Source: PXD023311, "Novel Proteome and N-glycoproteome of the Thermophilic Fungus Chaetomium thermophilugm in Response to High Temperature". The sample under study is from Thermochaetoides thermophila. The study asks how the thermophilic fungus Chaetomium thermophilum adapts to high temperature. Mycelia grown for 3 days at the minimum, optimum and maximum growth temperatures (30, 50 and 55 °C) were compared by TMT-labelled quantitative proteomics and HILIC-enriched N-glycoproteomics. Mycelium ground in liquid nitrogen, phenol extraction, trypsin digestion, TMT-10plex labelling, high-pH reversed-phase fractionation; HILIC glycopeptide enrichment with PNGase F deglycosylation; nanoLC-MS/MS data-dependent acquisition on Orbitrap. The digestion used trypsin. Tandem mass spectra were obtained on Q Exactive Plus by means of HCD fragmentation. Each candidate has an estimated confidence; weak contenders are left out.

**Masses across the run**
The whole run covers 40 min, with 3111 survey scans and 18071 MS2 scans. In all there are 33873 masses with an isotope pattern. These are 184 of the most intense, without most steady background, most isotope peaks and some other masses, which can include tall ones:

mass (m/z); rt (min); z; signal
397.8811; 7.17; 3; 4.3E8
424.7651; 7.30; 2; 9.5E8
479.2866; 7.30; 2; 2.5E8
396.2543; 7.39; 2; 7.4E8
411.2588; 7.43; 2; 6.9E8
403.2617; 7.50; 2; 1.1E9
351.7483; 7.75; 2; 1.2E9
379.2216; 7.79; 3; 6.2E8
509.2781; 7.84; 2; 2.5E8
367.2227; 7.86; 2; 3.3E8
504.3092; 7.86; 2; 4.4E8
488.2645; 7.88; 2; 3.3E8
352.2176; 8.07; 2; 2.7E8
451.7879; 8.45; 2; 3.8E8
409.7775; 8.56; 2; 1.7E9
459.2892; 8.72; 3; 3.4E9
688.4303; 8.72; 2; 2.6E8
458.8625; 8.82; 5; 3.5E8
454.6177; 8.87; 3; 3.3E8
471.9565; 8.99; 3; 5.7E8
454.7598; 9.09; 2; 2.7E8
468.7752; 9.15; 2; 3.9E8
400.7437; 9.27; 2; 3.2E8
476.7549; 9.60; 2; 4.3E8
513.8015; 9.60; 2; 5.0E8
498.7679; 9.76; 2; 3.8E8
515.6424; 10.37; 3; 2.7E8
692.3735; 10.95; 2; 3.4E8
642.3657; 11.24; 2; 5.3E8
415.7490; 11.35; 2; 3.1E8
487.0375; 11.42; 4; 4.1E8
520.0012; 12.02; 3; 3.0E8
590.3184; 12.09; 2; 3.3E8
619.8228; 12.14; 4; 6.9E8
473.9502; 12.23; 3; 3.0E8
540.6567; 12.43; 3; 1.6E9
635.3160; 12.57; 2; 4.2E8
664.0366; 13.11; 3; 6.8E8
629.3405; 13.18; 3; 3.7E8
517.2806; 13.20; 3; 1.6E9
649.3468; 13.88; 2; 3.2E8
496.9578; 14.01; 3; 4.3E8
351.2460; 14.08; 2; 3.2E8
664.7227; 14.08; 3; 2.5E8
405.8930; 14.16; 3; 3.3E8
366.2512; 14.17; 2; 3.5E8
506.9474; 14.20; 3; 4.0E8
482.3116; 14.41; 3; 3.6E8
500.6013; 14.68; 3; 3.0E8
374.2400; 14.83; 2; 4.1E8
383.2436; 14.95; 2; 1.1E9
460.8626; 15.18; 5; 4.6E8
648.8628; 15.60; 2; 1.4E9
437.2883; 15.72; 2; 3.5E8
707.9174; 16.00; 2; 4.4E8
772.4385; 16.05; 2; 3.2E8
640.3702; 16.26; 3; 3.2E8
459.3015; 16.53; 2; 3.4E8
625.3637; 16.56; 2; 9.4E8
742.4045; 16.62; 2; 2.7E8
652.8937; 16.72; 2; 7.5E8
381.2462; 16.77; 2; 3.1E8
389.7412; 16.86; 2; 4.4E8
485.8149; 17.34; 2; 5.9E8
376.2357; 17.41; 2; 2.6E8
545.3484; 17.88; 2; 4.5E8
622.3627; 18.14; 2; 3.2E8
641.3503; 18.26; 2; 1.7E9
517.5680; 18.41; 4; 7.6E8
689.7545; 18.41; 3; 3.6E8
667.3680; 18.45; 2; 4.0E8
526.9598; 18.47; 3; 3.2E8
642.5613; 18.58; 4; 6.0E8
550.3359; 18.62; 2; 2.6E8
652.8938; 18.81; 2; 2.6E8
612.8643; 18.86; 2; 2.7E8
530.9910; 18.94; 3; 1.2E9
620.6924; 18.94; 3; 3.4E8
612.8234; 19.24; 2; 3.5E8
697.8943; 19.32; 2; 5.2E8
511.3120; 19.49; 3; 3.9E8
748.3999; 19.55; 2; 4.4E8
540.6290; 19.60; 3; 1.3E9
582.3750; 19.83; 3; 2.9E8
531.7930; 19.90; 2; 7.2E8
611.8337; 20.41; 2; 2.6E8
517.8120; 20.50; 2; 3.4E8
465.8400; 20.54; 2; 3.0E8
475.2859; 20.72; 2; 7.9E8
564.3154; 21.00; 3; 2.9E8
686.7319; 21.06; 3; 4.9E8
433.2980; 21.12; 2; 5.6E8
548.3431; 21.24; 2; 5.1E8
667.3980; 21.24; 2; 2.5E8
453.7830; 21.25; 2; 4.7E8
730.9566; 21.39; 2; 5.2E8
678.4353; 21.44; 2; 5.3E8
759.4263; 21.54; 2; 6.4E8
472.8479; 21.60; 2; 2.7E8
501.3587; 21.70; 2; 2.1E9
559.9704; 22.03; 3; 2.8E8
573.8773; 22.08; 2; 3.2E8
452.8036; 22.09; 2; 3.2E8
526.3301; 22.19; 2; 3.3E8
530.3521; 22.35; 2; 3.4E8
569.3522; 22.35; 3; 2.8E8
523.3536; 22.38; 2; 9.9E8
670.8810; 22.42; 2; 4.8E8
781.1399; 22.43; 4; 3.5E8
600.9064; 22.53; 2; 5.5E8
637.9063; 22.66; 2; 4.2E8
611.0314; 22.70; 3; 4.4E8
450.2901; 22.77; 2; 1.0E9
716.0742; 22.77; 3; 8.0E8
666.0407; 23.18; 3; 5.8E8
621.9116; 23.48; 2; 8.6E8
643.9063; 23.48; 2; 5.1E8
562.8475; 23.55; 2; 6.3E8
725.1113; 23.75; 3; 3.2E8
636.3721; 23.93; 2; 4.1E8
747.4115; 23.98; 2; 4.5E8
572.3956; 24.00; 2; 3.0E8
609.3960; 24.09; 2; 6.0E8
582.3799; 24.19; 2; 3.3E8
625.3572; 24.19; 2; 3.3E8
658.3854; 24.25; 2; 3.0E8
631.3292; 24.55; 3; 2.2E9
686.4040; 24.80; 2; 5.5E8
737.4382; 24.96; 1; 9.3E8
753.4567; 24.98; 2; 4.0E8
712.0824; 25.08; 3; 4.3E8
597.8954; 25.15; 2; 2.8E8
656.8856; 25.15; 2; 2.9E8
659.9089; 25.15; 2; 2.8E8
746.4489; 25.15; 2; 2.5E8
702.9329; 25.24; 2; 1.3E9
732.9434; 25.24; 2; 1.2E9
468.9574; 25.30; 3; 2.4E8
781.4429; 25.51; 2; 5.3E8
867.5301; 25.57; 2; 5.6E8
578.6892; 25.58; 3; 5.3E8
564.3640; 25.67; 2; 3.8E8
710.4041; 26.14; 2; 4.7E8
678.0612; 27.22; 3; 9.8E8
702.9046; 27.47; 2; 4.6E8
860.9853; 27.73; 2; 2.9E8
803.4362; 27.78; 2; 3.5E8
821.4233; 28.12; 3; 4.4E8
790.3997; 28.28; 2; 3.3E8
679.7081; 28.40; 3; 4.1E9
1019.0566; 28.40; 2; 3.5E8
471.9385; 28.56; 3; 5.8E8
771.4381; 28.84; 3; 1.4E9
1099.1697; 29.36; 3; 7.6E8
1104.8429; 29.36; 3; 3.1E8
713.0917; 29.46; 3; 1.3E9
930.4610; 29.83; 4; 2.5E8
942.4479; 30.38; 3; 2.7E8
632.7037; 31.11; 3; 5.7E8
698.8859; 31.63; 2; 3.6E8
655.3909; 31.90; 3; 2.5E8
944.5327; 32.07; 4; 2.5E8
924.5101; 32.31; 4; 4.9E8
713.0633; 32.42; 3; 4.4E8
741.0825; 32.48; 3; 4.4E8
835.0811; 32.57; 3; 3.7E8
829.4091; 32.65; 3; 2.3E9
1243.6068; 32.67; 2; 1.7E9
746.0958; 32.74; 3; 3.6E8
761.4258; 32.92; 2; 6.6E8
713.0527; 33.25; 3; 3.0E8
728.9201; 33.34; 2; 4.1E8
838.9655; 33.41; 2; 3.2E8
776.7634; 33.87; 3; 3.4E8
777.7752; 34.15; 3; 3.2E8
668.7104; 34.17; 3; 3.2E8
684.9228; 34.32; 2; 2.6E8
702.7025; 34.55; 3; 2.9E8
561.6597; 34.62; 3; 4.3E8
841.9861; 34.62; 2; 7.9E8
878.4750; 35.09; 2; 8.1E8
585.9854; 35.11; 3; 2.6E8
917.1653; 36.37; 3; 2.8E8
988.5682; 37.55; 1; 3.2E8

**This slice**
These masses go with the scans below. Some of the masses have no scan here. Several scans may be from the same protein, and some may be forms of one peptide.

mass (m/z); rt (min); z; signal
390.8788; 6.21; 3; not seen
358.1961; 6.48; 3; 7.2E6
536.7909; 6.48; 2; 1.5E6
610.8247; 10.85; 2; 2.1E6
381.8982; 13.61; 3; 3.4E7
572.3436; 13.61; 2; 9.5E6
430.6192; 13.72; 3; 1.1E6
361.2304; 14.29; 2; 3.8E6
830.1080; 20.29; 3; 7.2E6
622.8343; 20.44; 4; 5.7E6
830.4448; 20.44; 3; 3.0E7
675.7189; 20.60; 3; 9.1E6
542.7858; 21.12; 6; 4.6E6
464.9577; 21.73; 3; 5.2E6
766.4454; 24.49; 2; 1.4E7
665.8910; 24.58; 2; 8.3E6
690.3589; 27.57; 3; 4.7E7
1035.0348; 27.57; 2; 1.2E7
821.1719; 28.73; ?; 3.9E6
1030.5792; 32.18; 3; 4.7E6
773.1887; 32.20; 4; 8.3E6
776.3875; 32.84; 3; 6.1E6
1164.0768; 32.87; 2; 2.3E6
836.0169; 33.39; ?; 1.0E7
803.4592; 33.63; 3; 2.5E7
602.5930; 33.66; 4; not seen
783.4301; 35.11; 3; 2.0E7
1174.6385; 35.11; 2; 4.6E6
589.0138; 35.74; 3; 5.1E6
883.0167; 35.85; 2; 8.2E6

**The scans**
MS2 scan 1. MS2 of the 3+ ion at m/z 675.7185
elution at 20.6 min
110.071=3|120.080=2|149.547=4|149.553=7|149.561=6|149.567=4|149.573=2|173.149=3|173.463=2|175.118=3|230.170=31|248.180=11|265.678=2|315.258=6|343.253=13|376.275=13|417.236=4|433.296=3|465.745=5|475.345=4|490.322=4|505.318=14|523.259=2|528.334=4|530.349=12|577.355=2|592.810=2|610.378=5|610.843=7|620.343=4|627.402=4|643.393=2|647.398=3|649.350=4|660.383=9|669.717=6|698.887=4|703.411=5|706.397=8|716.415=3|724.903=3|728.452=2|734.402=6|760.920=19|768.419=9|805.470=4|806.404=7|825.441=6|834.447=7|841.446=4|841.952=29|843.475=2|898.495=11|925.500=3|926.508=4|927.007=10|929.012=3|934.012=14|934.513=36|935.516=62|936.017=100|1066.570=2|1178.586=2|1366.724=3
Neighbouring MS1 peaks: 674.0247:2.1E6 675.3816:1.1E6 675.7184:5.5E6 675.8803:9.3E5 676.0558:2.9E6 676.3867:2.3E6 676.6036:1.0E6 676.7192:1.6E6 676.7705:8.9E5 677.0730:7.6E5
Top candidate: [TMT6plex]-IFSEVGK[TMT6plex]GEDEK[TMT6plex], 0.99
Labelled peaks: immonium F = 120.080 | whole tag = 230.170 | a1 = 315.258 | b1 = 343.253 | y1 = 376.275 | b2 = 490.322 | y2 = 505.318 | b3 = 577.355 | b7²⁺ = 610.378 | y7²⁺ = 610.843 | y3 = 620.343 | internal-EVGK[TMT6plex] = 643.393 | y8²⁺ = 660.383 | p-H2O³⁺ = 669.717 | b9²⁺ = 703.411 | b4 = 706.397 | y9²⁺ = 724.903 | b10²⁺ = 760.920 | y10²⁺ = 768.419 | b5 = 805.470 | y5 = 806.404 | b11²⁺ = 825.441 | y11²⁺ = 841.952

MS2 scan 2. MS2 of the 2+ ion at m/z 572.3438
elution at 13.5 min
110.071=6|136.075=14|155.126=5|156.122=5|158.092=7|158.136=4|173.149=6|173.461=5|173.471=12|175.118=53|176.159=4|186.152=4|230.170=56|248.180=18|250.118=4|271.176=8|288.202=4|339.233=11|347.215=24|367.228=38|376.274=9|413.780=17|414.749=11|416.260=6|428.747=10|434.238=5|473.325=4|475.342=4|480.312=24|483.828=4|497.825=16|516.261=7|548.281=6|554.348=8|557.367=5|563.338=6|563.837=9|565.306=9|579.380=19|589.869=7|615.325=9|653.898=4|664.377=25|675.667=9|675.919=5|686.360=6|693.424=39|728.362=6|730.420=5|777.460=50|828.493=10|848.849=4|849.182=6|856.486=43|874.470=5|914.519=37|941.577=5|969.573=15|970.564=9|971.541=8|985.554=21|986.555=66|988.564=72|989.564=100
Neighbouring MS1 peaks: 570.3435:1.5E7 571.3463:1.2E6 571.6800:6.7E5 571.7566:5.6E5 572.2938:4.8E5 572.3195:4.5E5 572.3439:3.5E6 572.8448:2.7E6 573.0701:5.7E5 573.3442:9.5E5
Top candidate: [TMT6plex]-HIVNYIR, 0.99
Labelled peaks: immonium H = 110.071 | immonium Y = 136.075 | y1-NH3 = 158.092 | y1 = 175.118 | whole tag = 230.170 | y2-NH3 = 271.176 | y2 = 288.202 | a1 = 339.233 | b4²⁺ = 347.215 | b1 = 367.228 | b5²⁺ = 428.747 | y3-NH3 = 434.238 | b2 = 480.312 | y4-NH3 = 548.281 | p-H2O²⁺ = 563.338 | y4 = 565.306 | b3 = 579.380 | y5 = 664.377 | b4 = 693.424 | y6 = 777.460 | a5 = 828.493 | b5 = 856.486 | a6 = 941.577 | b6 = 969.573

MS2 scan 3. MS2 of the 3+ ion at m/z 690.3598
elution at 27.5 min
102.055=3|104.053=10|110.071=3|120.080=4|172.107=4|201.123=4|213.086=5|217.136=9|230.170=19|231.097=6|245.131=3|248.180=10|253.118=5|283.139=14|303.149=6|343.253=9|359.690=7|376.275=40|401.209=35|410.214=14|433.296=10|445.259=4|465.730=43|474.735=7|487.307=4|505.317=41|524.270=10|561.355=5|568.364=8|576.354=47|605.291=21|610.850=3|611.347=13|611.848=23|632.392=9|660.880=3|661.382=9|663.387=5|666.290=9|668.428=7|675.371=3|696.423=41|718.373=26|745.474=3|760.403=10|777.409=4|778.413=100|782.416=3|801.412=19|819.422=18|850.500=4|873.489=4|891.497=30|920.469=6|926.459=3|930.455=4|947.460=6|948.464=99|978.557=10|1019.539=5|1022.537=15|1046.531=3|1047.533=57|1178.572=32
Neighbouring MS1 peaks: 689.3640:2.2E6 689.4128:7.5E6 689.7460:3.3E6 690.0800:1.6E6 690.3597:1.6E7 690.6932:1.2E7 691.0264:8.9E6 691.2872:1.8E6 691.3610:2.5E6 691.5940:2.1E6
Top candidate: [TMT6plex]-TNC[Carbamidomethyl]LTEVMISDAEK[TMT6plex], 0.99
Labelled peaks: immonium E = 102.055 | immonium M = 104.053 | internal-IS = 201.123 | internal-TE-H2O = 213.086 | internal-MI-CO = 217.136 | whole tag = 230.170 | internal-TE = 231.097 | internal-MI = 245.131 | y1 = 376.275 | b2 = 445.259 | y2-H2O = 487.307 | y2 = 505.317 | y3 = 576.354 | b3 = 605.291 | b4 = 718.373 | y5-H2O = 760.403 | y5 = 778.413 | b5-H2O = 801.412 | b5 = 819.422 | y6-H2O = 873.489 | y6 = 891.497 | a6 = 920.469 | b6-H2O = 930.455 | b6 = 948.464 | a7 = 1019.539 | y7 = 1022.537 | b7 = 1047.533 | b8 = 1178.572

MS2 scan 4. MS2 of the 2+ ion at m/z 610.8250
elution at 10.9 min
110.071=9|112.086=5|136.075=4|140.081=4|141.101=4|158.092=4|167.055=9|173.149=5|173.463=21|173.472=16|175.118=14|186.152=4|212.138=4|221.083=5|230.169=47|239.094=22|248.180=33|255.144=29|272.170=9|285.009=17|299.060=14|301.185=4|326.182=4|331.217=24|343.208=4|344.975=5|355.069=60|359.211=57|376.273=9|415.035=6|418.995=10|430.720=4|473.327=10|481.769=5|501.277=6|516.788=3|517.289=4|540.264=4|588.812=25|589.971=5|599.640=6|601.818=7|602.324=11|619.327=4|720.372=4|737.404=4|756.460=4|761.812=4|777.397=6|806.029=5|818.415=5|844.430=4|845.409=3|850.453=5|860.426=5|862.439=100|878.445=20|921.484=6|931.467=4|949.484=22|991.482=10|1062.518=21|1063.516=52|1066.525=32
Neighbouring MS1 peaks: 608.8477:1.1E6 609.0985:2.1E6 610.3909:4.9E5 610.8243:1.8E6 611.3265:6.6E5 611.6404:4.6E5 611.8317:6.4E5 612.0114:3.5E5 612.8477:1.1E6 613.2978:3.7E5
Top candidate: [TMT6plex]-EPYTGTAPR, 0.99
Labelled peaks: immonium R-NH3 = 112.086 | immonium Y = 136.075 | y1-NH3 = 158.092 | y1 = 175.118 | whole tag = 230.169 | y2-NH3 = 255.144 | y2 = 272.170 | y3-NH3 = 326.182 | a1 = 331.217 | y3 = 343.208 | b1 = 359.211 | y5 = 501.277 | p-H2O²⁺ = 601.818 | y6 = 602.324 | b3 = 619.327 | b4 = 720.372 | b5 = 777.397 | y8-H2O = 844.430 | y8-NH3 = 845.409 | a6 = 850.453 | b6-H2O = 860.426 | y8 = 862.439 | b6 = 878.445 | a7 = 921.484 | b7-H2O = 931.467 | b7 = 949.484

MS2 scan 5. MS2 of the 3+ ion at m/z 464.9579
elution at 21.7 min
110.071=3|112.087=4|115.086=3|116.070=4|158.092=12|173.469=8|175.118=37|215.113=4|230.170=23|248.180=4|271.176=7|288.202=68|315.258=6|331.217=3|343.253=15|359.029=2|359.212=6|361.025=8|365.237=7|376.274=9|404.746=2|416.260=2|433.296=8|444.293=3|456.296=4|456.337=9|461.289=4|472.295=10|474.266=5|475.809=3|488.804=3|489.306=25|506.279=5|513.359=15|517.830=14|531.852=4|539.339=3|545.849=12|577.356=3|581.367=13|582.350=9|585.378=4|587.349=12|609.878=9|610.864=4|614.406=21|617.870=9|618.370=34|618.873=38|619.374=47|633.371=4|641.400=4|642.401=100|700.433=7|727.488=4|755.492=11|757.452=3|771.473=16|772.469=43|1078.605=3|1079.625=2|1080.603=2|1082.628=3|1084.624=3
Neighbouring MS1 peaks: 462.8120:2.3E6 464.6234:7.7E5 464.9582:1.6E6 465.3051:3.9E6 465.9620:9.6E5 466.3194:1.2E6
Top candidate: not identified

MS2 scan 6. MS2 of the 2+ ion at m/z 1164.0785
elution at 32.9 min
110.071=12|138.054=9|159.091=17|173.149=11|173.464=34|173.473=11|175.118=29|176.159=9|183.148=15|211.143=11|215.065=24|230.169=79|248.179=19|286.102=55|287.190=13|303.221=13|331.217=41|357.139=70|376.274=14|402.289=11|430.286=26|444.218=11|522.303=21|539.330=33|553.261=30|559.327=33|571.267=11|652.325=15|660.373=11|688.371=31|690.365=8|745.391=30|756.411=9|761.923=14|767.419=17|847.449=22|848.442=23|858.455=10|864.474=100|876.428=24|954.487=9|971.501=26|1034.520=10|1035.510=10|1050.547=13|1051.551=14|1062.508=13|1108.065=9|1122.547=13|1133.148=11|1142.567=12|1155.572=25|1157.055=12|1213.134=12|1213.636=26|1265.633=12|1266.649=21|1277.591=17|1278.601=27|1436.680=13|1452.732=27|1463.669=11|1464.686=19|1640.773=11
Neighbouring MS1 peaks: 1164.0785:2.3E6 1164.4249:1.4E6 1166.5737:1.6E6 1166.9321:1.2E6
Top candidate: [TMT6plex]-TVEEGMWTNWPPMPGPIR, 0.99
Labelled peaks: immonium W = 159.091 | y1 = 175.118 | internal-PI-CO = 183.148 | internal-PI = 211.143 | whole tag = 230.169 | a1 = 303.221 | b1 = 331.217 | a2 = 402.289 | b2 = 430.286 | y5-NH3 = 522.303 | y5 = 539.330 | b3 = 559.327 | a4 = 660.373 | b4 = 688.371 | b5 = 745.391 | y7 = 767.419 | y8-NH3 = 847.449 | y8 = 864.474 | b6 = 876.428 | a7 = 1034.520 | y9 = 1050.547 | y9 iso1 = 1051.551 | b7 = 1062.508 | p-NH3²⁺ = 1155.572 | y11 = 1265.633 | b9 = 1277.591 | b9 iso1 = 1278.601 | b10 = 1463.669 | b12-NH3 = 1640.773

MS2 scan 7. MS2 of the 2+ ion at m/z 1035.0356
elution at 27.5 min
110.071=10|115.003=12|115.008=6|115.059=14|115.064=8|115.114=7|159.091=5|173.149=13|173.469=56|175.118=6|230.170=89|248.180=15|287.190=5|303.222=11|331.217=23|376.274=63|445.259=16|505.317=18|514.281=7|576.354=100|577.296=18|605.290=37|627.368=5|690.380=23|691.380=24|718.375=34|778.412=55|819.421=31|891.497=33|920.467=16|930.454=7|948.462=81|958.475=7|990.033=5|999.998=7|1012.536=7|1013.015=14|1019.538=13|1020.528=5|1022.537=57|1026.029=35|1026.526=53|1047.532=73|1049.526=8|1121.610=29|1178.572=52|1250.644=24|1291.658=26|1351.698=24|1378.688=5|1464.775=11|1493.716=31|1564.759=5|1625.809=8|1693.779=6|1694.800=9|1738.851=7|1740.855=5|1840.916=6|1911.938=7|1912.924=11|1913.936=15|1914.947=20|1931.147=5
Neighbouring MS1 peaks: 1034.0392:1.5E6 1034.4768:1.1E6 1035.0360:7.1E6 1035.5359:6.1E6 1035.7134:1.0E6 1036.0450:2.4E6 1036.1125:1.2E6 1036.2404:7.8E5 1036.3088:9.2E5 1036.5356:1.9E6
Same neutral mass as scan 3, at another charge and at about the same time. The peaks in common include that scan's b7, b8, y1, y2, y3, y5, y6 and y7.
Top candidate: [TMT6plex]-TNC[Carbamidomethyl]LTEVMISDAEK[TMT6plex], 0.99
Labelled peaks: whole tag = 230.170 | a1 = 303.222 | b1 = 331.217 | y1 = 376.274 | b2 = 445.259 | y2 = 505.317 | y3 = 576.354 | a3 = 577.296 | b3 = 605.290 | a4 = 690.380 | y4 = 691.380 | b4 = 718.375 | y5 = 778.412 | b5 = 819.421 | y6 = 891.497 | a6 = 920.467 | b6-H2O = 930.454 | b6 = 948.462 | a7 = 1019.538 | y7 = 1022.537 | p-H2O²⁺ = 1026.029 | p-NH3²⁺ = 1026.526 | b7 = 1047.532 | y8 = 1121.610 | b8 = 1178.572 | y9 = 1250.644 | b9 = 1291.658 | y10 = 1351.698 | b10 = 1378.688 | y11 = 1464.775 | b11 = 1493.716 | b12 = 1564.759 | b13 = 1693.779 | y13 = 1738.851

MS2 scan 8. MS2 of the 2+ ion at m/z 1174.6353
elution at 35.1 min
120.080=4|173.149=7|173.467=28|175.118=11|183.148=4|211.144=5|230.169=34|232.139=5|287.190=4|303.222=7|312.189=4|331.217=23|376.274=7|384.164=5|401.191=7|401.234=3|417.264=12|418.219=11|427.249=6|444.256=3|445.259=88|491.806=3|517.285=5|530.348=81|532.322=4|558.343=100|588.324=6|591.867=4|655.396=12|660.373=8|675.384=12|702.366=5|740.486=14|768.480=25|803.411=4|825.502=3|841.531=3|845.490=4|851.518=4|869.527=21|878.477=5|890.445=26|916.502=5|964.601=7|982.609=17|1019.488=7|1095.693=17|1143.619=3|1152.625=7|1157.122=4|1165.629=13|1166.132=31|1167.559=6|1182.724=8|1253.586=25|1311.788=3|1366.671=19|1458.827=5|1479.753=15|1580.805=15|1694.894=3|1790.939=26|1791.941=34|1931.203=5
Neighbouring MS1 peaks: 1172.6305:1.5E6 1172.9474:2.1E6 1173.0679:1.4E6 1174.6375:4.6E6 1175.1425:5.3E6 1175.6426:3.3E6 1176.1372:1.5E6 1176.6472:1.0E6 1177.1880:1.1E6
Top candidate: [TMT6plex]-TNLPITLLSFESTNAVWGR, 0.90
Labelled peaks: immonium F = 120.080 | y1 = 175.118 | internal-LP-CO = 183.148 | internal-LP = 211.144 | whole tag = 230.169 | y2 = 232.139 | a1 = 303.222 | internal-PIT = 312.189 | b1 = 331.217 | y3-NH3 = 401.191 | a2 = 417.264 | y3 = 418.219 | b2-H2O = 427.249 | b2 = 445.259 | y4 = 517.285 | a3 = 530.348 | b3 = 558.343 | y5 = 588.324 | b4 = 655.396 | y6 = 702.366 | a5 = 740.486 | b5 = 768.480 | y7 = 803.411 | a6 = 841.531 | b6-H2O = 851.518 | b6 = 869.527 | y8 = 890.445 | b7-H2O = 964.601 | b7 = 982.609 | y9 = 1019.488 | b8 = 1095.693 | p-H2O²⁺ = 1165.629 | p-NH3²⁺ = 1166.132 | b9 = 1182.724 | y11 = 1253.586 | b10-H2O = 1311.788 | y12 = 1366.671 | b11 = 1458.827 | y13 = 1479.753 | y14 = 1580.805 | y16 = 1790.939 | y16 iso1 = 1791.941

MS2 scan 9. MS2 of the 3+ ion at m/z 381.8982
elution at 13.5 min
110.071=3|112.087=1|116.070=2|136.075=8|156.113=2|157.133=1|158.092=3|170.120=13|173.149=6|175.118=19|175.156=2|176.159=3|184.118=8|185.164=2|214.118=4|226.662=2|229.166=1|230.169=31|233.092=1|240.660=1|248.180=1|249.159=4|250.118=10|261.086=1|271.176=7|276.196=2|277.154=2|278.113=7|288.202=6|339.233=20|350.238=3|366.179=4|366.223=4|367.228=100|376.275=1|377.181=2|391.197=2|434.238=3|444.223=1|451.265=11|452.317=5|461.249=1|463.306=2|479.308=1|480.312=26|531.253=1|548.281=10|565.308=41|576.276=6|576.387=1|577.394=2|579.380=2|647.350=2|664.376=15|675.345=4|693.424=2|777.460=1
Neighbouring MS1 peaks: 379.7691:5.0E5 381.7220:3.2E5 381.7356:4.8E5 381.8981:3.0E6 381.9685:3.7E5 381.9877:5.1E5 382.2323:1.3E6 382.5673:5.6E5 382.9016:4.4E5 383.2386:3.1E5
The same neutral mass as scan 2, in a different charge state and at about the same time. Recurring here: that scan's b2, b3, b4, y1, y2, y4, y5 and y6.
Top candidate: [TMT6plex]-HIVNYIR, 0.99
Labelled peaks: immonium H = 110.071 | immonium R-NH3 = 112.087 | immonium Y = 136.075 | y1-NH3 = 158.092 | y1 = 175.118 | b1²⁺ = 184.118 | internal-VN = 214.118 | whole tag = 230.169 | b2²⁺ = 240.660 | internal-YI-CO = 249.159 | internal-NY-CO = 250.118 | y2-NH3 = 271.176 | internal-YI = 277.154 | internal-NY = 278.113 | y2 = 288.202 | a1 = 339.233 | b1 = 367.228 | internal-VNY = 377.181 | internal-NYI = 391.197 | y3-NH3 = 434.238 | y3 = 451.265 | a2 = 452.317 | b2 = 480.312 | y4-NH3 = 548.281 | y4 = 565.308 | b3 = 579.380 | y5-NH3 = 647.350 | y5 = 664.376 | b4 = 693.424 | y6 = 777.460

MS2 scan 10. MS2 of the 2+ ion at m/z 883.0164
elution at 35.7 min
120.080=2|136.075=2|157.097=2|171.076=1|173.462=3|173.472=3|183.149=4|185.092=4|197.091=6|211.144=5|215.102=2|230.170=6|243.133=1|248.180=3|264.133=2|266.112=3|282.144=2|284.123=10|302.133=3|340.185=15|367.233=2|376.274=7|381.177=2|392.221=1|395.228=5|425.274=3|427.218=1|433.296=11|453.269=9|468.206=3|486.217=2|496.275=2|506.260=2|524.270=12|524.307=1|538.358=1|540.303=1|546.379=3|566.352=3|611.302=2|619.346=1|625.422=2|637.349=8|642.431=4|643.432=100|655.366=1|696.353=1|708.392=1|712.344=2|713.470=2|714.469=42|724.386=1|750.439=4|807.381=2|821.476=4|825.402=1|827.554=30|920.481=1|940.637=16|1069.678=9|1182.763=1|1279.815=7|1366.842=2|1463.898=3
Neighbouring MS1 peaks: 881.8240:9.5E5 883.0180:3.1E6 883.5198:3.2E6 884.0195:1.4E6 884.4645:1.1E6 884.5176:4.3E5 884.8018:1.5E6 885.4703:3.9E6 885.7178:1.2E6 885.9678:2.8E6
Top candidate: [Acetyl]-ATSPSPLEILAPLGK[TMT6plex], 0.99
Labelled peaks: internal-SP-CO = 157.097 | internal-PL-CO = 183.149 | internal-SP = 185.092 | b2-H2O = 197.091 | internal-PL = 211.144 | b2 = 215.102 | whole tag = 230.170 | internal-LE = 243.133 | internal-PSP-H2O = 264.133 | internal-PSP = 282.144 | b3-H2O = 284.123 | b3 = 302.133 | internal-PLE = 340.185 | y1 = 376.274 | b4-H2O = 381.177 | internal-PSPL = 395.228 | internal-SPLE = 427.218 | y2 = 433.296 | internal-PLEI = 453.269 | b5-H2O = 468.206 | b5 = 486.217 | internal-PSPLE = 524.270 | y3 = 546.379 | internal-PLEIL = 566.352 | y4-H2O = 625.422 | internal-PSPLEI = 637.349 | y4 = 643.432 | b7 = 696.353 | y5 = 714.469 | b8-H2O = 807.381 | b8 = 825.402 | y6 = 827.554 | y7 = 940.637 | y8 = 1069.678 | y9 = 1182.763 | y10 = 1279.815 | y11 = 1366.842 | y12 = 1463.898

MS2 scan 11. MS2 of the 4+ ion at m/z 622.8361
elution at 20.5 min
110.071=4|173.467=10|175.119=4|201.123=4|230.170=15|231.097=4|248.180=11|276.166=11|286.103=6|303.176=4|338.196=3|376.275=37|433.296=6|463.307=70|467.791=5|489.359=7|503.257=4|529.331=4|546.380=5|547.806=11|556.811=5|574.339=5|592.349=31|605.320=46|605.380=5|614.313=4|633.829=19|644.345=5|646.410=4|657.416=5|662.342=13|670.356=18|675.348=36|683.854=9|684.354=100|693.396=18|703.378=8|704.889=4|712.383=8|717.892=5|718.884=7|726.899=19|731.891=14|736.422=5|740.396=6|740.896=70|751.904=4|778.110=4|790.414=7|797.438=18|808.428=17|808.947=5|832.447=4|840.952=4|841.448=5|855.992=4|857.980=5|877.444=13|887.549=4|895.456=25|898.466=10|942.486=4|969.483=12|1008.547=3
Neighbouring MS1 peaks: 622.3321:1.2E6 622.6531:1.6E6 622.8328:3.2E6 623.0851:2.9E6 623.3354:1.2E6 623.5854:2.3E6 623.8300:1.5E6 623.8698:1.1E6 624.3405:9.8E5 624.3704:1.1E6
Top candidate: [TMT6plex]-K[TMT6plex]EFAC[Carbamidomethyl]N[Deamidated]GTIISDTESK[TMT6plex], 0.99
Labelled peaks: internal-IS = 201.123 | whole tag = 230.170 | internal-TE = 231.097 | y4-H2O²⁺ = 338.196 | y1 = 376.275 | y2 = 463.307 | b4²⁺ = 467.791 | b5²⁺ = 547.806 | y3-H2O = 574.339 | y3 = 592.349 | b6²⁺ = 605.320 | b7²⁺ = 633.829 | b8-H2O²⁺ = 675.348 | b8²⁺ = 684.354 | y4 = 693.396 | b9-H2O²⁺ = 731.891 | b9²⁺ = 740.896 | y5-H2O = 790.414 | b10²⁺ = 797.438 | y5 = 808.428 | b11-NH3²⁺ = 832.447 | b11²⁺ = 840.952 | b11²⁺ iso1 = 841.448 | y6-H2O = 877.444 | y6 = 895.456 | b12²⁺ = 898.466 | y7 = 1008.547

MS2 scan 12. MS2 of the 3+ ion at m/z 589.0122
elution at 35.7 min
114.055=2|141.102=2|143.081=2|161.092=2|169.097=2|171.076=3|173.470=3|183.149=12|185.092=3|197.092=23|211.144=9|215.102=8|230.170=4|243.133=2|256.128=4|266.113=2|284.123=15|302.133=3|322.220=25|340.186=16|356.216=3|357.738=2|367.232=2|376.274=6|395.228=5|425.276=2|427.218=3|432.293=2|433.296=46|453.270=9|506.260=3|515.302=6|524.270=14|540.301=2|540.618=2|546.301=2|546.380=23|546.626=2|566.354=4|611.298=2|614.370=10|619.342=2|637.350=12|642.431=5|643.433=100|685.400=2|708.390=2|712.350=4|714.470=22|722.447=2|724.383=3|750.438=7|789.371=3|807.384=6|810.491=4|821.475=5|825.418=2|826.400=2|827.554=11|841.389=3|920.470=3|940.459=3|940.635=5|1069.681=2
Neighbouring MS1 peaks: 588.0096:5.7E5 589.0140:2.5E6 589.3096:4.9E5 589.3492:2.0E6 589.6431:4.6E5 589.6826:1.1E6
Same neutral mass as scan 10, in a different charge state and at about the same time. Shared peaks include that scan's y1, y2, y3, y4, y5, y6, y7 and y8.
Top candidate: [Acetyl]-ATSPSPLEILAPLGK[TMT6plex], 0.99
Labelled peaks: b1 = 114.055 | internal-AP-CO = 141.102 | internal-AP = 169.097 | internal-PL-CO = 183.149 | internal-SP = 185.092 | b2-H2O = 197.092 | internal-PL = 211.144 | b2 = 215.102 | whole tag = 230.170 | internal-LE = 243.133 | b3-H2O = 284.123 | b3 = 302.133 | y4²⁺ = 322.220 | internal-PLE = 340.186 | internal-LEI = 356.216 | y5²⁺ = 357.738 | y1 = 376.274 | internal-PSPL = 395.228 | internal-SPLE = 427.218 | y2 = 433.296 | internal-PLEI = 453.270 | internal-PSPLE = 524.270 | y3 = 546.380 | internal-PLEIL = 566.354 | internal-PSPLEI = 637.350 | y4 = 643.433 | y5 = 714.470 | b8-H2O = 807.384 | y6 = 827.554 | b9-H2O = 920.470 | y7 = 940.635 | y8 = 1069.681

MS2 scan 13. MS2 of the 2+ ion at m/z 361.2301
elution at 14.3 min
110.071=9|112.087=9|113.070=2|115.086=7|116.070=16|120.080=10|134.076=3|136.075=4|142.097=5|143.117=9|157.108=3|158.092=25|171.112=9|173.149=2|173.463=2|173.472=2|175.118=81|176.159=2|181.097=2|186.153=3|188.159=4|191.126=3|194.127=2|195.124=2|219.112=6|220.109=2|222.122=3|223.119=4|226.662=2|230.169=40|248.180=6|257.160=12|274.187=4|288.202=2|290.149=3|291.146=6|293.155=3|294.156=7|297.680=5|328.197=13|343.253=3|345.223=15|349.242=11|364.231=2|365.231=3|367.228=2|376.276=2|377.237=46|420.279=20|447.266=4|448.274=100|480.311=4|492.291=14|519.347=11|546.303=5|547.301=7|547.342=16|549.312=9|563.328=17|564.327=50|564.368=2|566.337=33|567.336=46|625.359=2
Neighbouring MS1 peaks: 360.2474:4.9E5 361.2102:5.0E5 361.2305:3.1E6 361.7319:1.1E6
Top candidate: no reliable match

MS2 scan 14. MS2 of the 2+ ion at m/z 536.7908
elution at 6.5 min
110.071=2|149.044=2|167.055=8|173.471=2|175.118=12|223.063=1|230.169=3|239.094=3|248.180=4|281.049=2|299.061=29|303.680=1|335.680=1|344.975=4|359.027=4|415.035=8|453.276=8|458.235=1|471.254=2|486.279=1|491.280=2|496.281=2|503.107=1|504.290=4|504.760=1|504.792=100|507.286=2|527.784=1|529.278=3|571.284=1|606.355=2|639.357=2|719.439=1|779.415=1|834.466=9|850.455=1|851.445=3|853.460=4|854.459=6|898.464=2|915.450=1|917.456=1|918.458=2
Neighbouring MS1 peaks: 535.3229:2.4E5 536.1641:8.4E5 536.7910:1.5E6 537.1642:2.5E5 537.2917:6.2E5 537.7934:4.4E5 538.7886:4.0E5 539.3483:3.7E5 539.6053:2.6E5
Top candidate: [TMT6plex]-GM[Oxidation]HVIDR, 0.90
Labelled peaks: immonium H = 110.071 | y1 = 175.118 | whole tag = 230.169 | b4²⁺ = 335.680 | p-CH4SO²⁺ = 504.792 | b3-CH4SO = 507.286 | p-H2O²⁺ = 527.784 | b3 = 571.284 | b4-CH4SO = 606.355 | y5 = 639.357 | b5-CH4SO = 719.439 | b6-CH4SO = 834.466 | b6 = 898.464

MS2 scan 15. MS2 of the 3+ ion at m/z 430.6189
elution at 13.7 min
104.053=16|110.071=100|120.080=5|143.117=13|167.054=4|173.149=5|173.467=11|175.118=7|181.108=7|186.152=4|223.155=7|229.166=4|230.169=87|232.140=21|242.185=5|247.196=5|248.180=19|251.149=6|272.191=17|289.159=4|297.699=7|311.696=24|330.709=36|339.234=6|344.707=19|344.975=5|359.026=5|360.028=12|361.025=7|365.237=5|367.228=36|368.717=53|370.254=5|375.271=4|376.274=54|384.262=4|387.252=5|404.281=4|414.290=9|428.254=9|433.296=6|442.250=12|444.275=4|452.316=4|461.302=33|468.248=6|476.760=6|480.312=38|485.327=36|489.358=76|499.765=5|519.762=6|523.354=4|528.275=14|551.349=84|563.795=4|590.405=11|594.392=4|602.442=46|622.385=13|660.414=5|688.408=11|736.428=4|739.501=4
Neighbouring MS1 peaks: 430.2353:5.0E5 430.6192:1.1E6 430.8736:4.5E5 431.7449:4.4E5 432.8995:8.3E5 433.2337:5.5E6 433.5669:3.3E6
Top candidate: [TMT6plex]-HLAHLLK[TMT6plex], 0.99
Labelled peaks: immonium H = 110.071 | internal-HL-CO = 223.155 | whole tag = 230.169 | internal-HL = 251.149 | a1 = 339.234 | b4²⁺ = 344.707 | b1 = 367.228 | y4²⁺ = 370.254 | y1 = 376.274 | a2 = 452.316 | b2 = 480.312 | y2 = 489.358 | a3 = 523.354 | b3 = 551.349 | y3 = 602.442 | a4 = 660.414 | b4 = 688.408 | y4 = 739.501

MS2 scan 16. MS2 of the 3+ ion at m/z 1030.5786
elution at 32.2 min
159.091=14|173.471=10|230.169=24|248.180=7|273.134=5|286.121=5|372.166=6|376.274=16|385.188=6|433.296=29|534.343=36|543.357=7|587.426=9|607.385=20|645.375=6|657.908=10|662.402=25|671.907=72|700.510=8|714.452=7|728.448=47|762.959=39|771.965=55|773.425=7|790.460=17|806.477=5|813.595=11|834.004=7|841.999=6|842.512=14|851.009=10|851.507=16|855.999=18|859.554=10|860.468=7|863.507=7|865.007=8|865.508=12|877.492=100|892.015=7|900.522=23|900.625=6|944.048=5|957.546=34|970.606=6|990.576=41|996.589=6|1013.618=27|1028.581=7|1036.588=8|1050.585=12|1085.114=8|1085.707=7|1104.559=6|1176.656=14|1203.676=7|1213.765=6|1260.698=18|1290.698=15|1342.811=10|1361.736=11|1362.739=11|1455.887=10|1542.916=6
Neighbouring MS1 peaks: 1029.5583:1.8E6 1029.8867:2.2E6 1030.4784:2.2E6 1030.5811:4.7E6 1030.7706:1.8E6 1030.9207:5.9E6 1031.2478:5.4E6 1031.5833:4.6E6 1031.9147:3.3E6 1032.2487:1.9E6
Top candidate: [TMT6plex]-K[TMT6plex]ILSGQQELSWANWISQQTGK[TMT6plex], 0.99
Labelled peaks: immonium W = 159.091 | whole tag = 230.169 | internal-WAN = 372.166 | y1 = 376.274 | y2 = 433.296 | y3 = 534.343 | b6²⁺ = 543.357 | b1 = 587.426 | b7²⁺ = 607.385 | y4-NH3 = 645.375 | y4 = 662.402 | b8²⁺ = 671.907 | b2 = 700.510 | b9²⁺ = 728.448 | b10-H2O²⁺ = 762.959 | b10²⁺ = 771.965 | y5 = 790.460 | b3 = 813.595 | b11-H2O²⁺ = 855.999 | y6-NH3 = 860.468 | b11²⁺ = 865.007 | b11²⁺ iso1 = 865.508 | y6 = 877.492 | b12-NH3²⁺ = 892.015 | b12²⁺ = 900.522 | b4 = 900.625 | b13²⁺ = 957.546 | y7 = 990.576 | b14²⁺ = 1050.585 | b6 = 1085.707 | y8 = 1176.656 | b7 = 1213.765 | y9 = 1290.698 | b8 = 1342.811 | y10 = 1361.736 | y10 iso1 = 1362.739 | b9 = 1455.887 | b10 = 1542.916

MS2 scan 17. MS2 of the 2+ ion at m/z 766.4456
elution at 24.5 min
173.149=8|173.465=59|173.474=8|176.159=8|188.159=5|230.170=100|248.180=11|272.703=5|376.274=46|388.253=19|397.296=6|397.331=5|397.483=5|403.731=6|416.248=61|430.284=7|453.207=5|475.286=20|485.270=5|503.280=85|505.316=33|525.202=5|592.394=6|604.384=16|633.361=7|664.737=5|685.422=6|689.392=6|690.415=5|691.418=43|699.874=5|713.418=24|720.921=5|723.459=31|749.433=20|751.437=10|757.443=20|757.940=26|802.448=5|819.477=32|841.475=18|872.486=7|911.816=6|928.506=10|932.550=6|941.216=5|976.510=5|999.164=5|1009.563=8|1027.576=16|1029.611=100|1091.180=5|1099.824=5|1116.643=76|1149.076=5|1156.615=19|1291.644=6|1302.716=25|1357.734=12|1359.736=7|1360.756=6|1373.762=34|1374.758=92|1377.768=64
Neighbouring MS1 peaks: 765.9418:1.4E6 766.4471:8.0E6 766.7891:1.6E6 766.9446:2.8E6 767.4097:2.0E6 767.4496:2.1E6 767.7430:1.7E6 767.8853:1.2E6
Top candidate: [TMT6plex]-WSPIQSVEK[TMT6plex], 0.99
Labelled peaks: whole tag = 230.170 | y1 = 376.274 | a1 = 388.253 | b1 = 416.248 | a2 = 475.286 | b2-H2O = 485.270 | b2 = 503.280 | y2 = 505.316 | y3 = 604.384 | a4 = 685.422 | y4 = 691.418 | b4 = 713.418 | p-H2O²⁺ = 757.443 | p-H2O²⁺ iso1 = 757.940 | y5-NH3 = 802.448 | y5 = 819.477 | b5 = 841.475 | b6 = 928.506 | y6 = 932.550 | b7-H2O = 1009.563 | b7 = 1027.576 | y7 = 1029.611 | y8 = 1116.643 | b8 = 1156.615

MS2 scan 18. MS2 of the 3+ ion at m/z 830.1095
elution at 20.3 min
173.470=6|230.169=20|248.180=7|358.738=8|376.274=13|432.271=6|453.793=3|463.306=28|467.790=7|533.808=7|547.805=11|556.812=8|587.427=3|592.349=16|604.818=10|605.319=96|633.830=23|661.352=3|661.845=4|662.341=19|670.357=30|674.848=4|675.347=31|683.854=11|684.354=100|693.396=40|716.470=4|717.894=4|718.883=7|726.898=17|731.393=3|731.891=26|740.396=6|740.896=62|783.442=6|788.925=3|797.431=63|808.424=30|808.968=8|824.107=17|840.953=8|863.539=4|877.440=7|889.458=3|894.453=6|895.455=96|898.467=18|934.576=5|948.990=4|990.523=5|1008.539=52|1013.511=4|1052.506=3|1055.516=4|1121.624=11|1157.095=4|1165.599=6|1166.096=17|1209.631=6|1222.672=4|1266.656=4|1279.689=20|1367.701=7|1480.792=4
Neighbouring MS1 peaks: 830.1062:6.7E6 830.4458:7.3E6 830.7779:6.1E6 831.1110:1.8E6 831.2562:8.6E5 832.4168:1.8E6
The same neutral mass as scan 11, at another charge and at about the same time. Shared peaks include scan 11's b12²⁺, y1, y2, y3, y4, y5, y6 and y7.
Top candidate: [TMT6plex]-K[TMT6plex]EFAC[Carbamidomethyl]N[Deamidated]GTIISDTESK[TMT6plex], 0.99
Labelled peaks: whole tag = 230.169 | b2²⁺ = 358.738 | y1 = 376.274 | b3²⁺ = 432.271 | y2 = 463.306 | b4²⁺ = 467.790 | b5²⁺ = 547.805 | b1 = 587.427 | y3 = 592.349 | b6²⁺ = 605.319 | b7²⁺ = 633.830 | b8-H2O²⁺ = 675.347 | b8²⁺ = 684.354 | y4 = 693.396 | b2 = 716.470 | b9-H2O²⁺ = 731.891 | b9²⁺ = 740.896 | b10-NH3²⁺ = 788.925 | b10²⁺ = 797.431 | y5 = 808.424 | p-H2O³⁺ = 824.107 | b11²⁺ = 840.953 | b3 = 863.539 | y6-H2O = 877.440 | b12-H2O²⁺ = 889.458 | y6 = 895.455 | b12²⁺ = 898.467 | b4 = 934.576 | b13²⁺ = 948.990 | y7-H2O = 990.523 | y7 = 1008.539 | b14²⁺ = 1013.511 | y8 = 1121.624 | b6 = 1209.631 | y9 = 1222.672 | b7 = 1266.656 | y10 = 1279.689 | b8 = 1367.701 | b9 = 1480.792

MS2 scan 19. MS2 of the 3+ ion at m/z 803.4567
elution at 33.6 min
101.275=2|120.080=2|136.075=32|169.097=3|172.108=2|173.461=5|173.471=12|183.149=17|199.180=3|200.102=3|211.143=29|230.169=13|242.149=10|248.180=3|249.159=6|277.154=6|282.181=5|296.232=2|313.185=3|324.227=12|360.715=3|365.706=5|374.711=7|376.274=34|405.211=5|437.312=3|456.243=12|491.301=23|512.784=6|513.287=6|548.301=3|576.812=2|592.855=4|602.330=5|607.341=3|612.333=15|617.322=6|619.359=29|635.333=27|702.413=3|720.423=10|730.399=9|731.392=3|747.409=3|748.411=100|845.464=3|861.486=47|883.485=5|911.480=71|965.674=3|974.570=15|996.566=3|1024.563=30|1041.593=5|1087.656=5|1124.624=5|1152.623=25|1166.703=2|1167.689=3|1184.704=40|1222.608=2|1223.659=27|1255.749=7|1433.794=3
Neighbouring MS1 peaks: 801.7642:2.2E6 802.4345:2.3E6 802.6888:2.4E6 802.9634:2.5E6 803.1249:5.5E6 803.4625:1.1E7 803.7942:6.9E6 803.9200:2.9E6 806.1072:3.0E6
Top candidate: [TMT6plex]-GFNSIYLQAPLILEQDK[TMT6plex] selected as M+1, 0.99
Labelled peaks: immonium F = 120.080 | immonium Y = 136.075 | internal-AP = 169.097 | internal-QA-CO = 172.108 | internal-PL-CO = 183.149 | internal-QA = 200.102 | internal-PL = 211.143 | whole tag = 230.169 | internal-LQ = 242.149 | internal-IY-CO = 249.159 | internal-IY = 277.154 | internal-APL = 282.181 | internal-LQA = 313.185 | internal-PLI = 324.227 | y1 = 376.274 | internal-YLQ = 405.211 | internal-PLIL = 437.312 | y2 = 491.301 | b3 = 548.301 | y8²⁺ = 592.855 | y3-NH3 = 602.330 | a4 = 607.341 | b4-H2O = 617.322 | y3 = 619.359 | b4 = 635.333 | a5 = 720.423 | b5-NH3 = 731.392 | b5 = 748.411 | y5 = 861.486 | a6 = 883.485 | b6 = 911.480 | y6 = 974.570 | a7 = 996.566 | b7 = 1024.563 | y7 = 1087.656 | a8 = 1124.624 | b8 = 1152.623 | y8-H2O = 1166.703 | y8-NH3 = 1167.689 | y8 = 1184.704 | b9 = 1223.659 | y9 = 1255.749 | b11 = 1433.794

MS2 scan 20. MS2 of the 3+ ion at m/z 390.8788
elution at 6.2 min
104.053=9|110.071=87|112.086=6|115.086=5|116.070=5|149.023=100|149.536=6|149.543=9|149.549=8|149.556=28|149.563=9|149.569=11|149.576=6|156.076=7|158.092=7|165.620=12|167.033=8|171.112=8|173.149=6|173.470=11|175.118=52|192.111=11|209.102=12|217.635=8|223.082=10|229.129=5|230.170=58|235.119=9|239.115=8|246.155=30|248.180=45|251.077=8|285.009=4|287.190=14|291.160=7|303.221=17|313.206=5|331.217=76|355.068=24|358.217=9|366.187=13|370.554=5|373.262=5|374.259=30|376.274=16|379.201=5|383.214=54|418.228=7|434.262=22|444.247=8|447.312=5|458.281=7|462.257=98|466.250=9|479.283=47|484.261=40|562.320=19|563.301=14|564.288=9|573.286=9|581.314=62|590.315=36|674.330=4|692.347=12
Top candidate: [TMT6plex]-TMQPTHAR, 0.99
Labelled peaks: immonium M = 104.053 | immonium H = 110.071 | immonium R-NH3 = 112.086 | y1-NH3 = 158.092 | y1 = 175.118 | y3²⁺ = 192.111 | internal-HA = 209.102 | y2-NH3 = 229.129 | whole tag = 230.170 | internal-TH = 239.115 | y2 = 246.155 | y5²⁺ = 291.160 | a1 = 303.221 | b1 = 331.217 | y3-NH3 = 366.187 | y3 = 383.214 | a2 = 434.262 | b2-H2O = 444.247 | b2 = 462.257 | y4-H2O = 466.250 | y4 = 484.261 | a3 = 562.320 | y5-H2O = 563.301 | y5-NH3 = 564.288 | b3-NH3 = 573.286 | y5 = 581.314 | b3 = 590.315 | y6-NH3 = 692.347

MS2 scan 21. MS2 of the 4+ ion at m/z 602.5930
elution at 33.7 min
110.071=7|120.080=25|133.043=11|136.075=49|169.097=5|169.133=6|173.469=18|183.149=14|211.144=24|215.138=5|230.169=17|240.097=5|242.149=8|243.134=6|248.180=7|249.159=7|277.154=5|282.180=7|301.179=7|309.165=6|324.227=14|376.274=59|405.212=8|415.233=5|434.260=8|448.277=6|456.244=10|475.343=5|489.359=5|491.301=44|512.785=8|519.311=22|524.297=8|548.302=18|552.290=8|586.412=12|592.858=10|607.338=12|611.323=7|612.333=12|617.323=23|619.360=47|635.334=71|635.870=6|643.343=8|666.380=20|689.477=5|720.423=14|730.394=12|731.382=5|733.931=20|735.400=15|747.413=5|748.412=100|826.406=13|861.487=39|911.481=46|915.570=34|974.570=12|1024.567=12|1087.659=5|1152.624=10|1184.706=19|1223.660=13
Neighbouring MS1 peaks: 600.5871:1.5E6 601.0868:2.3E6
Top candidate: [TMT6plex]-GFNSIYLQAPLILEQDK[TMT6plex], 0.99
Labelled peaks: immonium F = 120.080 | immonium Y = 136.075 | internal-AP = 169.097 | internal-PL-CO = 183.149 | internal-PL = 211.144 | internal-LE-CO = 215.138 | whole tag = 230.169 | internal-LQ = 242.149 | internal-LE = 243.134 | internal-IY-CO = 249.159 | internal-IY = 277.154 | internal-APL = 282.180 | y3-H2O²⁺ = 301.179 | internal-PLI = 324.227 | y1 = 376.274 | internal-YLQ = 405.212 | b2 = 434.260 | y2 = 491.301 | b3 = 548.302 | y8²⁺ = 592.858 | a4 = 607.338 | b4-H2O = 617.323 | y3 = 619.360 | b4 = 635.334 | a5 = 720.423 | y4-H2O = 730.394 | b5 = 748.412 | y5 = 861.487 | b6 = 911.481 | y6 = 974.570 | b7 = 1024.567 | y7 = 1087.659 | b8 = 1152.624 | y8 = 1184.706 | b9 = 1223.660

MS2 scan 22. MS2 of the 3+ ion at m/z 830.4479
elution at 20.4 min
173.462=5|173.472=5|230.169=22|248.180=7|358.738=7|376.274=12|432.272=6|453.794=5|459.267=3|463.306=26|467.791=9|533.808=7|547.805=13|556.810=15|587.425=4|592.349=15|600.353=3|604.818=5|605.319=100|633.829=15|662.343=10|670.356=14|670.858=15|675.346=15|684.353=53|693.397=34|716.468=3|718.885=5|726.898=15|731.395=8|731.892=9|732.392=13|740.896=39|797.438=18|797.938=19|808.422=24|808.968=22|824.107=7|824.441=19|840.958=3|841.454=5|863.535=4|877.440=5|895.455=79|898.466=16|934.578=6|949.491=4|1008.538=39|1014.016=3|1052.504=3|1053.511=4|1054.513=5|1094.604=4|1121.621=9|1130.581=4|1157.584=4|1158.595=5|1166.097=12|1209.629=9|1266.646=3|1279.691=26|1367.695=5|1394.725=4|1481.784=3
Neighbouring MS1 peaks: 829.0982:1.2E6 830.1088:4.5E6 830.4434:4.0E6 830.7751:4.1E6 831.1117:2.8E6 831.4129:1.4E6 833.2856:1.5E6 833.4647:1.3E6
Top candidate: [TMT6plex]-K[TMT6plex]EFAC[Carbamidomethyl]N[Deamidated]GTIISDTESK[TMT6plex] selected as M+1, 0.90
Labelled peaks: whole tag = 230.169 | b2²⁺ = 358.738 | y1 = 376.274 | b3²⁺ = 432.272 | y2 = 463.306 | b4²⁺ = 467.791 | b5²⁺ = 547.805 | b1 = 587.425 | y3 = 592.349 | b6²⁺ = 605.319 | b7²⁺ = 633.829 | b8-H2O²⁺ = 675.346 | b8²⁺ = 684.353 | y4 = 693.397 | b2 = 716.468 | b9-H2O²⁺ = 731.892 | b9-H2O²⁺ iso1 = 732.392 | b9²⁺ = 740.896 | b10²⁺ = 797.438 | b10²⁺ iso1 = 797.938 | y5 = 808.422 | p-H2O³⁺ = 824.107 | p-NH3³⁺ = 824.441 | b11²⁺ = 840.958 | b11²⁺ iso1 = 841.454 | b3 = 863.535 | y6-H2O = 877.440 | y6 = 895.455 | b12²⁺ = 898.466 | b4 = 934.578 | y7 = 1008.538 | b5 = 1094.604 | y8 = 1121.621 | b6 = 1209.629 | b7 = 1266.646 | y10 = 1279.691 | b8 = 1367.695 | y11 = 1394.725

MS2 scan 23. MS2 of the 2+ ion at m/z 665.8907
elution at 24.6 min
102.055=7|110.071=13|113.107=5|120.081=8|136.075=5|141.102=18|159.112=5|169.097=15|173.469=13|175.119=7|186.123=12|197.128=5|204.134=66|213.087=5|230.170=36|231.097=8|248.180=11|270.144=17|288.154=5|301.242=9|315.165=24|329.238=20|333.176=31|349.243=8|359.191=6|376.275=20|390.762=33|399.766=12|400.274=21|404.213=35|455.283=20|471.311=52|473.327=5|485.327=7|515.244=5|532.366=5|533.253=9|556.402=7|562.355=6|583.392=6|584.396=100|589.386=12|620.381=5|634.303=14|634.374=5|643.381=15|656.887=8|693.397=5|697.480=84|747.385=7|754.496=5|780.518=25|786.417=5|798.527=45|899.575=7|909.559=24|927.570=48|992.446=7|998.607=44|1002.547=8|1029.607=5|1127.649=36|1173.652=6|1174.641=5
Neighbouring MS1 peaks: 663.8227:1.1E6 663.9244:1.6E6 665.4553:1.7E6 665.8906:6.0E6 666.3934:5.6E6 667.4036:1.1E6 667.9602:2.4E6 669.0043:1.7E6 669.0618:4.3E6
Top candidate: [TMT6plex]-VAAIYGEK[TMT6plex], carrying a sodium ion in place of a proton (+21.982 Da) at an undetermined site, 0.90
Labelled peaks: immonium Y = 136.075 | whole tag = 230.170 | a1 = 301.242 | b1 = 329.238 | y1 = 376.275 | b2 = 400.274 | b3 = 471.311 | a4 = 556.402 | b4 = 584.396 | p-H2O²⁺ = 656.887 | y4 = 747.385 | y7 = 1002.547

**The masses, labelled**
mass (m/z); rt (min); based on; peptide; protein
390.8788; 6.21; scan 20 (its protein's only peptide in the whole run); [TMT6plex]-TMQPTHAR; Uncharacterized protein (G0S6N5) (rests on one peptide)
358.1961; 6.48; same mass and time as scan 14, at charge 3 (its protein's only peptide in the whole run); [TMT6plex]-GM[Oxidation]HVIDR; Inosine/uridine-preferring nucleoside hydrolase domain-containing protein (G0SEY2) (rests on one peptide)
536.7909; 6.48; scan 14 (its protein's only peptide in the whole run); [TMT6plex]-GM[Oxidation]HVIDR; Inosine/uridine-preferring nucleoside hydrolase domain-containing protein (G0SEY2) (rests on one peptide)
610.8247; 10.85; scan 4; [TMT6plex]-EPYTGTAPR; Uncharacterized protein (G0RYH1)
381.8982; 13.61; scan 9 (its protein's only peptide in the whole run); [TMT6plex]-HIVNYIR; INT6 (rests on one peptide)
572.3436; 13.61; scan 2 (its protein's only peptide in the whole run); [TMT6plex]-HIVNYIR; INT6 (rests on one peptide)
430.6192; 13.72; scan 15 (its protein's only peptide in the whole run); [TMT6plex]-HLAHLLK[TMT6plex]; SKN7 (rests on one peptide)
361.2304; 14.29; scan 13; no label; -
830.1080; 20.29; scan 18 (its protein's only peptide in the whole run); [TMT6plex]-K[TMT6plex]EFAC[Carbamidomethyl]N[Deamidated]GTIISDTESK[TMT6plex]; SUI1 domain-containing protein (G0S115) (rests on one peptide)
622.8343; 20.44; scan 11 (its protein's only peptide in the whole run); [TMT6plex]-K[TMT6plex]EFAC[Carbamidomethyl]N[Deamidated]GTIISDTESK[TMT6plex]; SUI1 domain-containing protein (G0S115) (rests on one peptide)
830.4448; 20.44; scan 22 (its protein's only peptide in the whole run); [TMT6plex]-K[TMT6plex]EFAC[Carbamidomethyl]N[Deamidated]GTIISDTESK[TMT6plex] selected as M+1; SUI1 domain-containing protein (G0S115) (rests on one peptide)
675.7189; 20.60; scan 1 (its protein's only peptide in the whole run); [TMT6plex]-IFSEVGK[TMT6plex]GEDEK[TMT6plex]; D3,D2-enoyl-CoA isomerase-like protein (G0S606) (rests on one peptide)
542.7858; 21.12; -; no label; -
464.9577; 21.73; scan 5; no label; -
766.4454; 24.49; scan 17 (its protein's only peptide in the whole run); [TMT6plex]-WSPIQSVEK[TMT6plex]; E2 ubiquitin-conjugating enzyme (G0SG68) (rests on one peptide)
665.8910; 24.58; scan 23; [TMT6plex]-VAAIYGEK[TMT6plex] with a sodium ion in place of a proton (+21.982 Da); the site is not settled; Uncharacterized protein (G0S0U0)
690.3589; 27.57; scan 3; [TMT6plex]-TNC[Carbamidomethyl]LTEVMISDAEK[TMT6plex]; amidase (G0SD75)
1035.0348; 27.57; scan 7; [TMT6plex]-TNC[Carbamidomethyl]LTEVMISDAEK[TMT6plex]; amidase (G0SD75)
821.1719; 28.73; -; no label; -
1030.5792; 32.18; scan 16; [TMT6plex]-K[TMT6plex]ILSGQQELSWANWISQQTGK[TMT6plex]; Uncharacterized protein (G0S0U0)
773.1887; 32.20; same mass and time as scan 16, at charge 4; [TMT6plex]-K[TMT6plex]ILSGQQELSWANWISQQTGK[TMT6plex]; Uncharacterized protein (G0S0U0)
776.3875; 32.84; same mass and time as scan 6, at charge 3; [TMT6plex]-TVEEGMWTNWPPMPGPIR; Hemerythrin-like domain-containing protein (G0SC01)
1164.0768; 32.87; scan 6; [TMT6plex]-TVEEGMWTNWPPMPGPIR; Hemerythrin-like domain-containing protein (G0SC01)
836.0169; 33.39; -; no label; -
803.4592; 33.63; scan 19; [TMT6plex]-GFNSIYLQAPLILEQDK[TMT6plex] selected as M+1; Hemerythrin-like domain-containing protein (G0SC01)
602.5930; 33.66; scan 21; [TMT6plex]-GFNSIYLQAPLILEQDK[TMT6plex]; Hemerythrin-like domain-containing protein (G0SC01)
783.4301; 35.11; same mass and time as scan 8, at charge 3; [TMT6plex]-TNLPITLLSFESTNAVWGR; amidase (G0SD75)
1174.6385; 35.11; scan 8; [TMT6plex]-TNLPITLLSFESTNAVWGR; amidase (G0SD75)
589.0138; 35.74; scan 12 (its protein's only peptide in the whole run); [Acetyl]-ATSPSPLEILAPLGK[TMT6plex]; Clr5 domain-containing protein (G0RXT7) (rests on one peptide)
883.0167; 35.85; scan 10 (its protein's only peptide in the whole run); [Acetyl]-ATSPSPLEILAPLGK[TMT6plex]; Clr5 domain-containing protein (G0RXT7) (rests on one peptide)

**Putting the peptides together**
- Scans 3, 7 and 8: 2 peptides of amidase (CTHT_0059210, G0SD75, Chaetomium thermophilum). These scans cover residues 80-93 and 161-179 of its 561 residues.
- Scans 6, 19 and 21: 2 peptides of Hemerythrin-like domain-containing protein (CTHT_0055400, G0SC01, Chaetomium thermophilum). These scans cover residues 79-95 and 243-260 of its 307 residues.
- Scans 16 and 23: 2 peptides of Uncharacterized protein (CTHT_0011220, G0S0U0, Chaetomium thermophilum). These scans cover residues 83-90 and 183-203 of its 461 residues.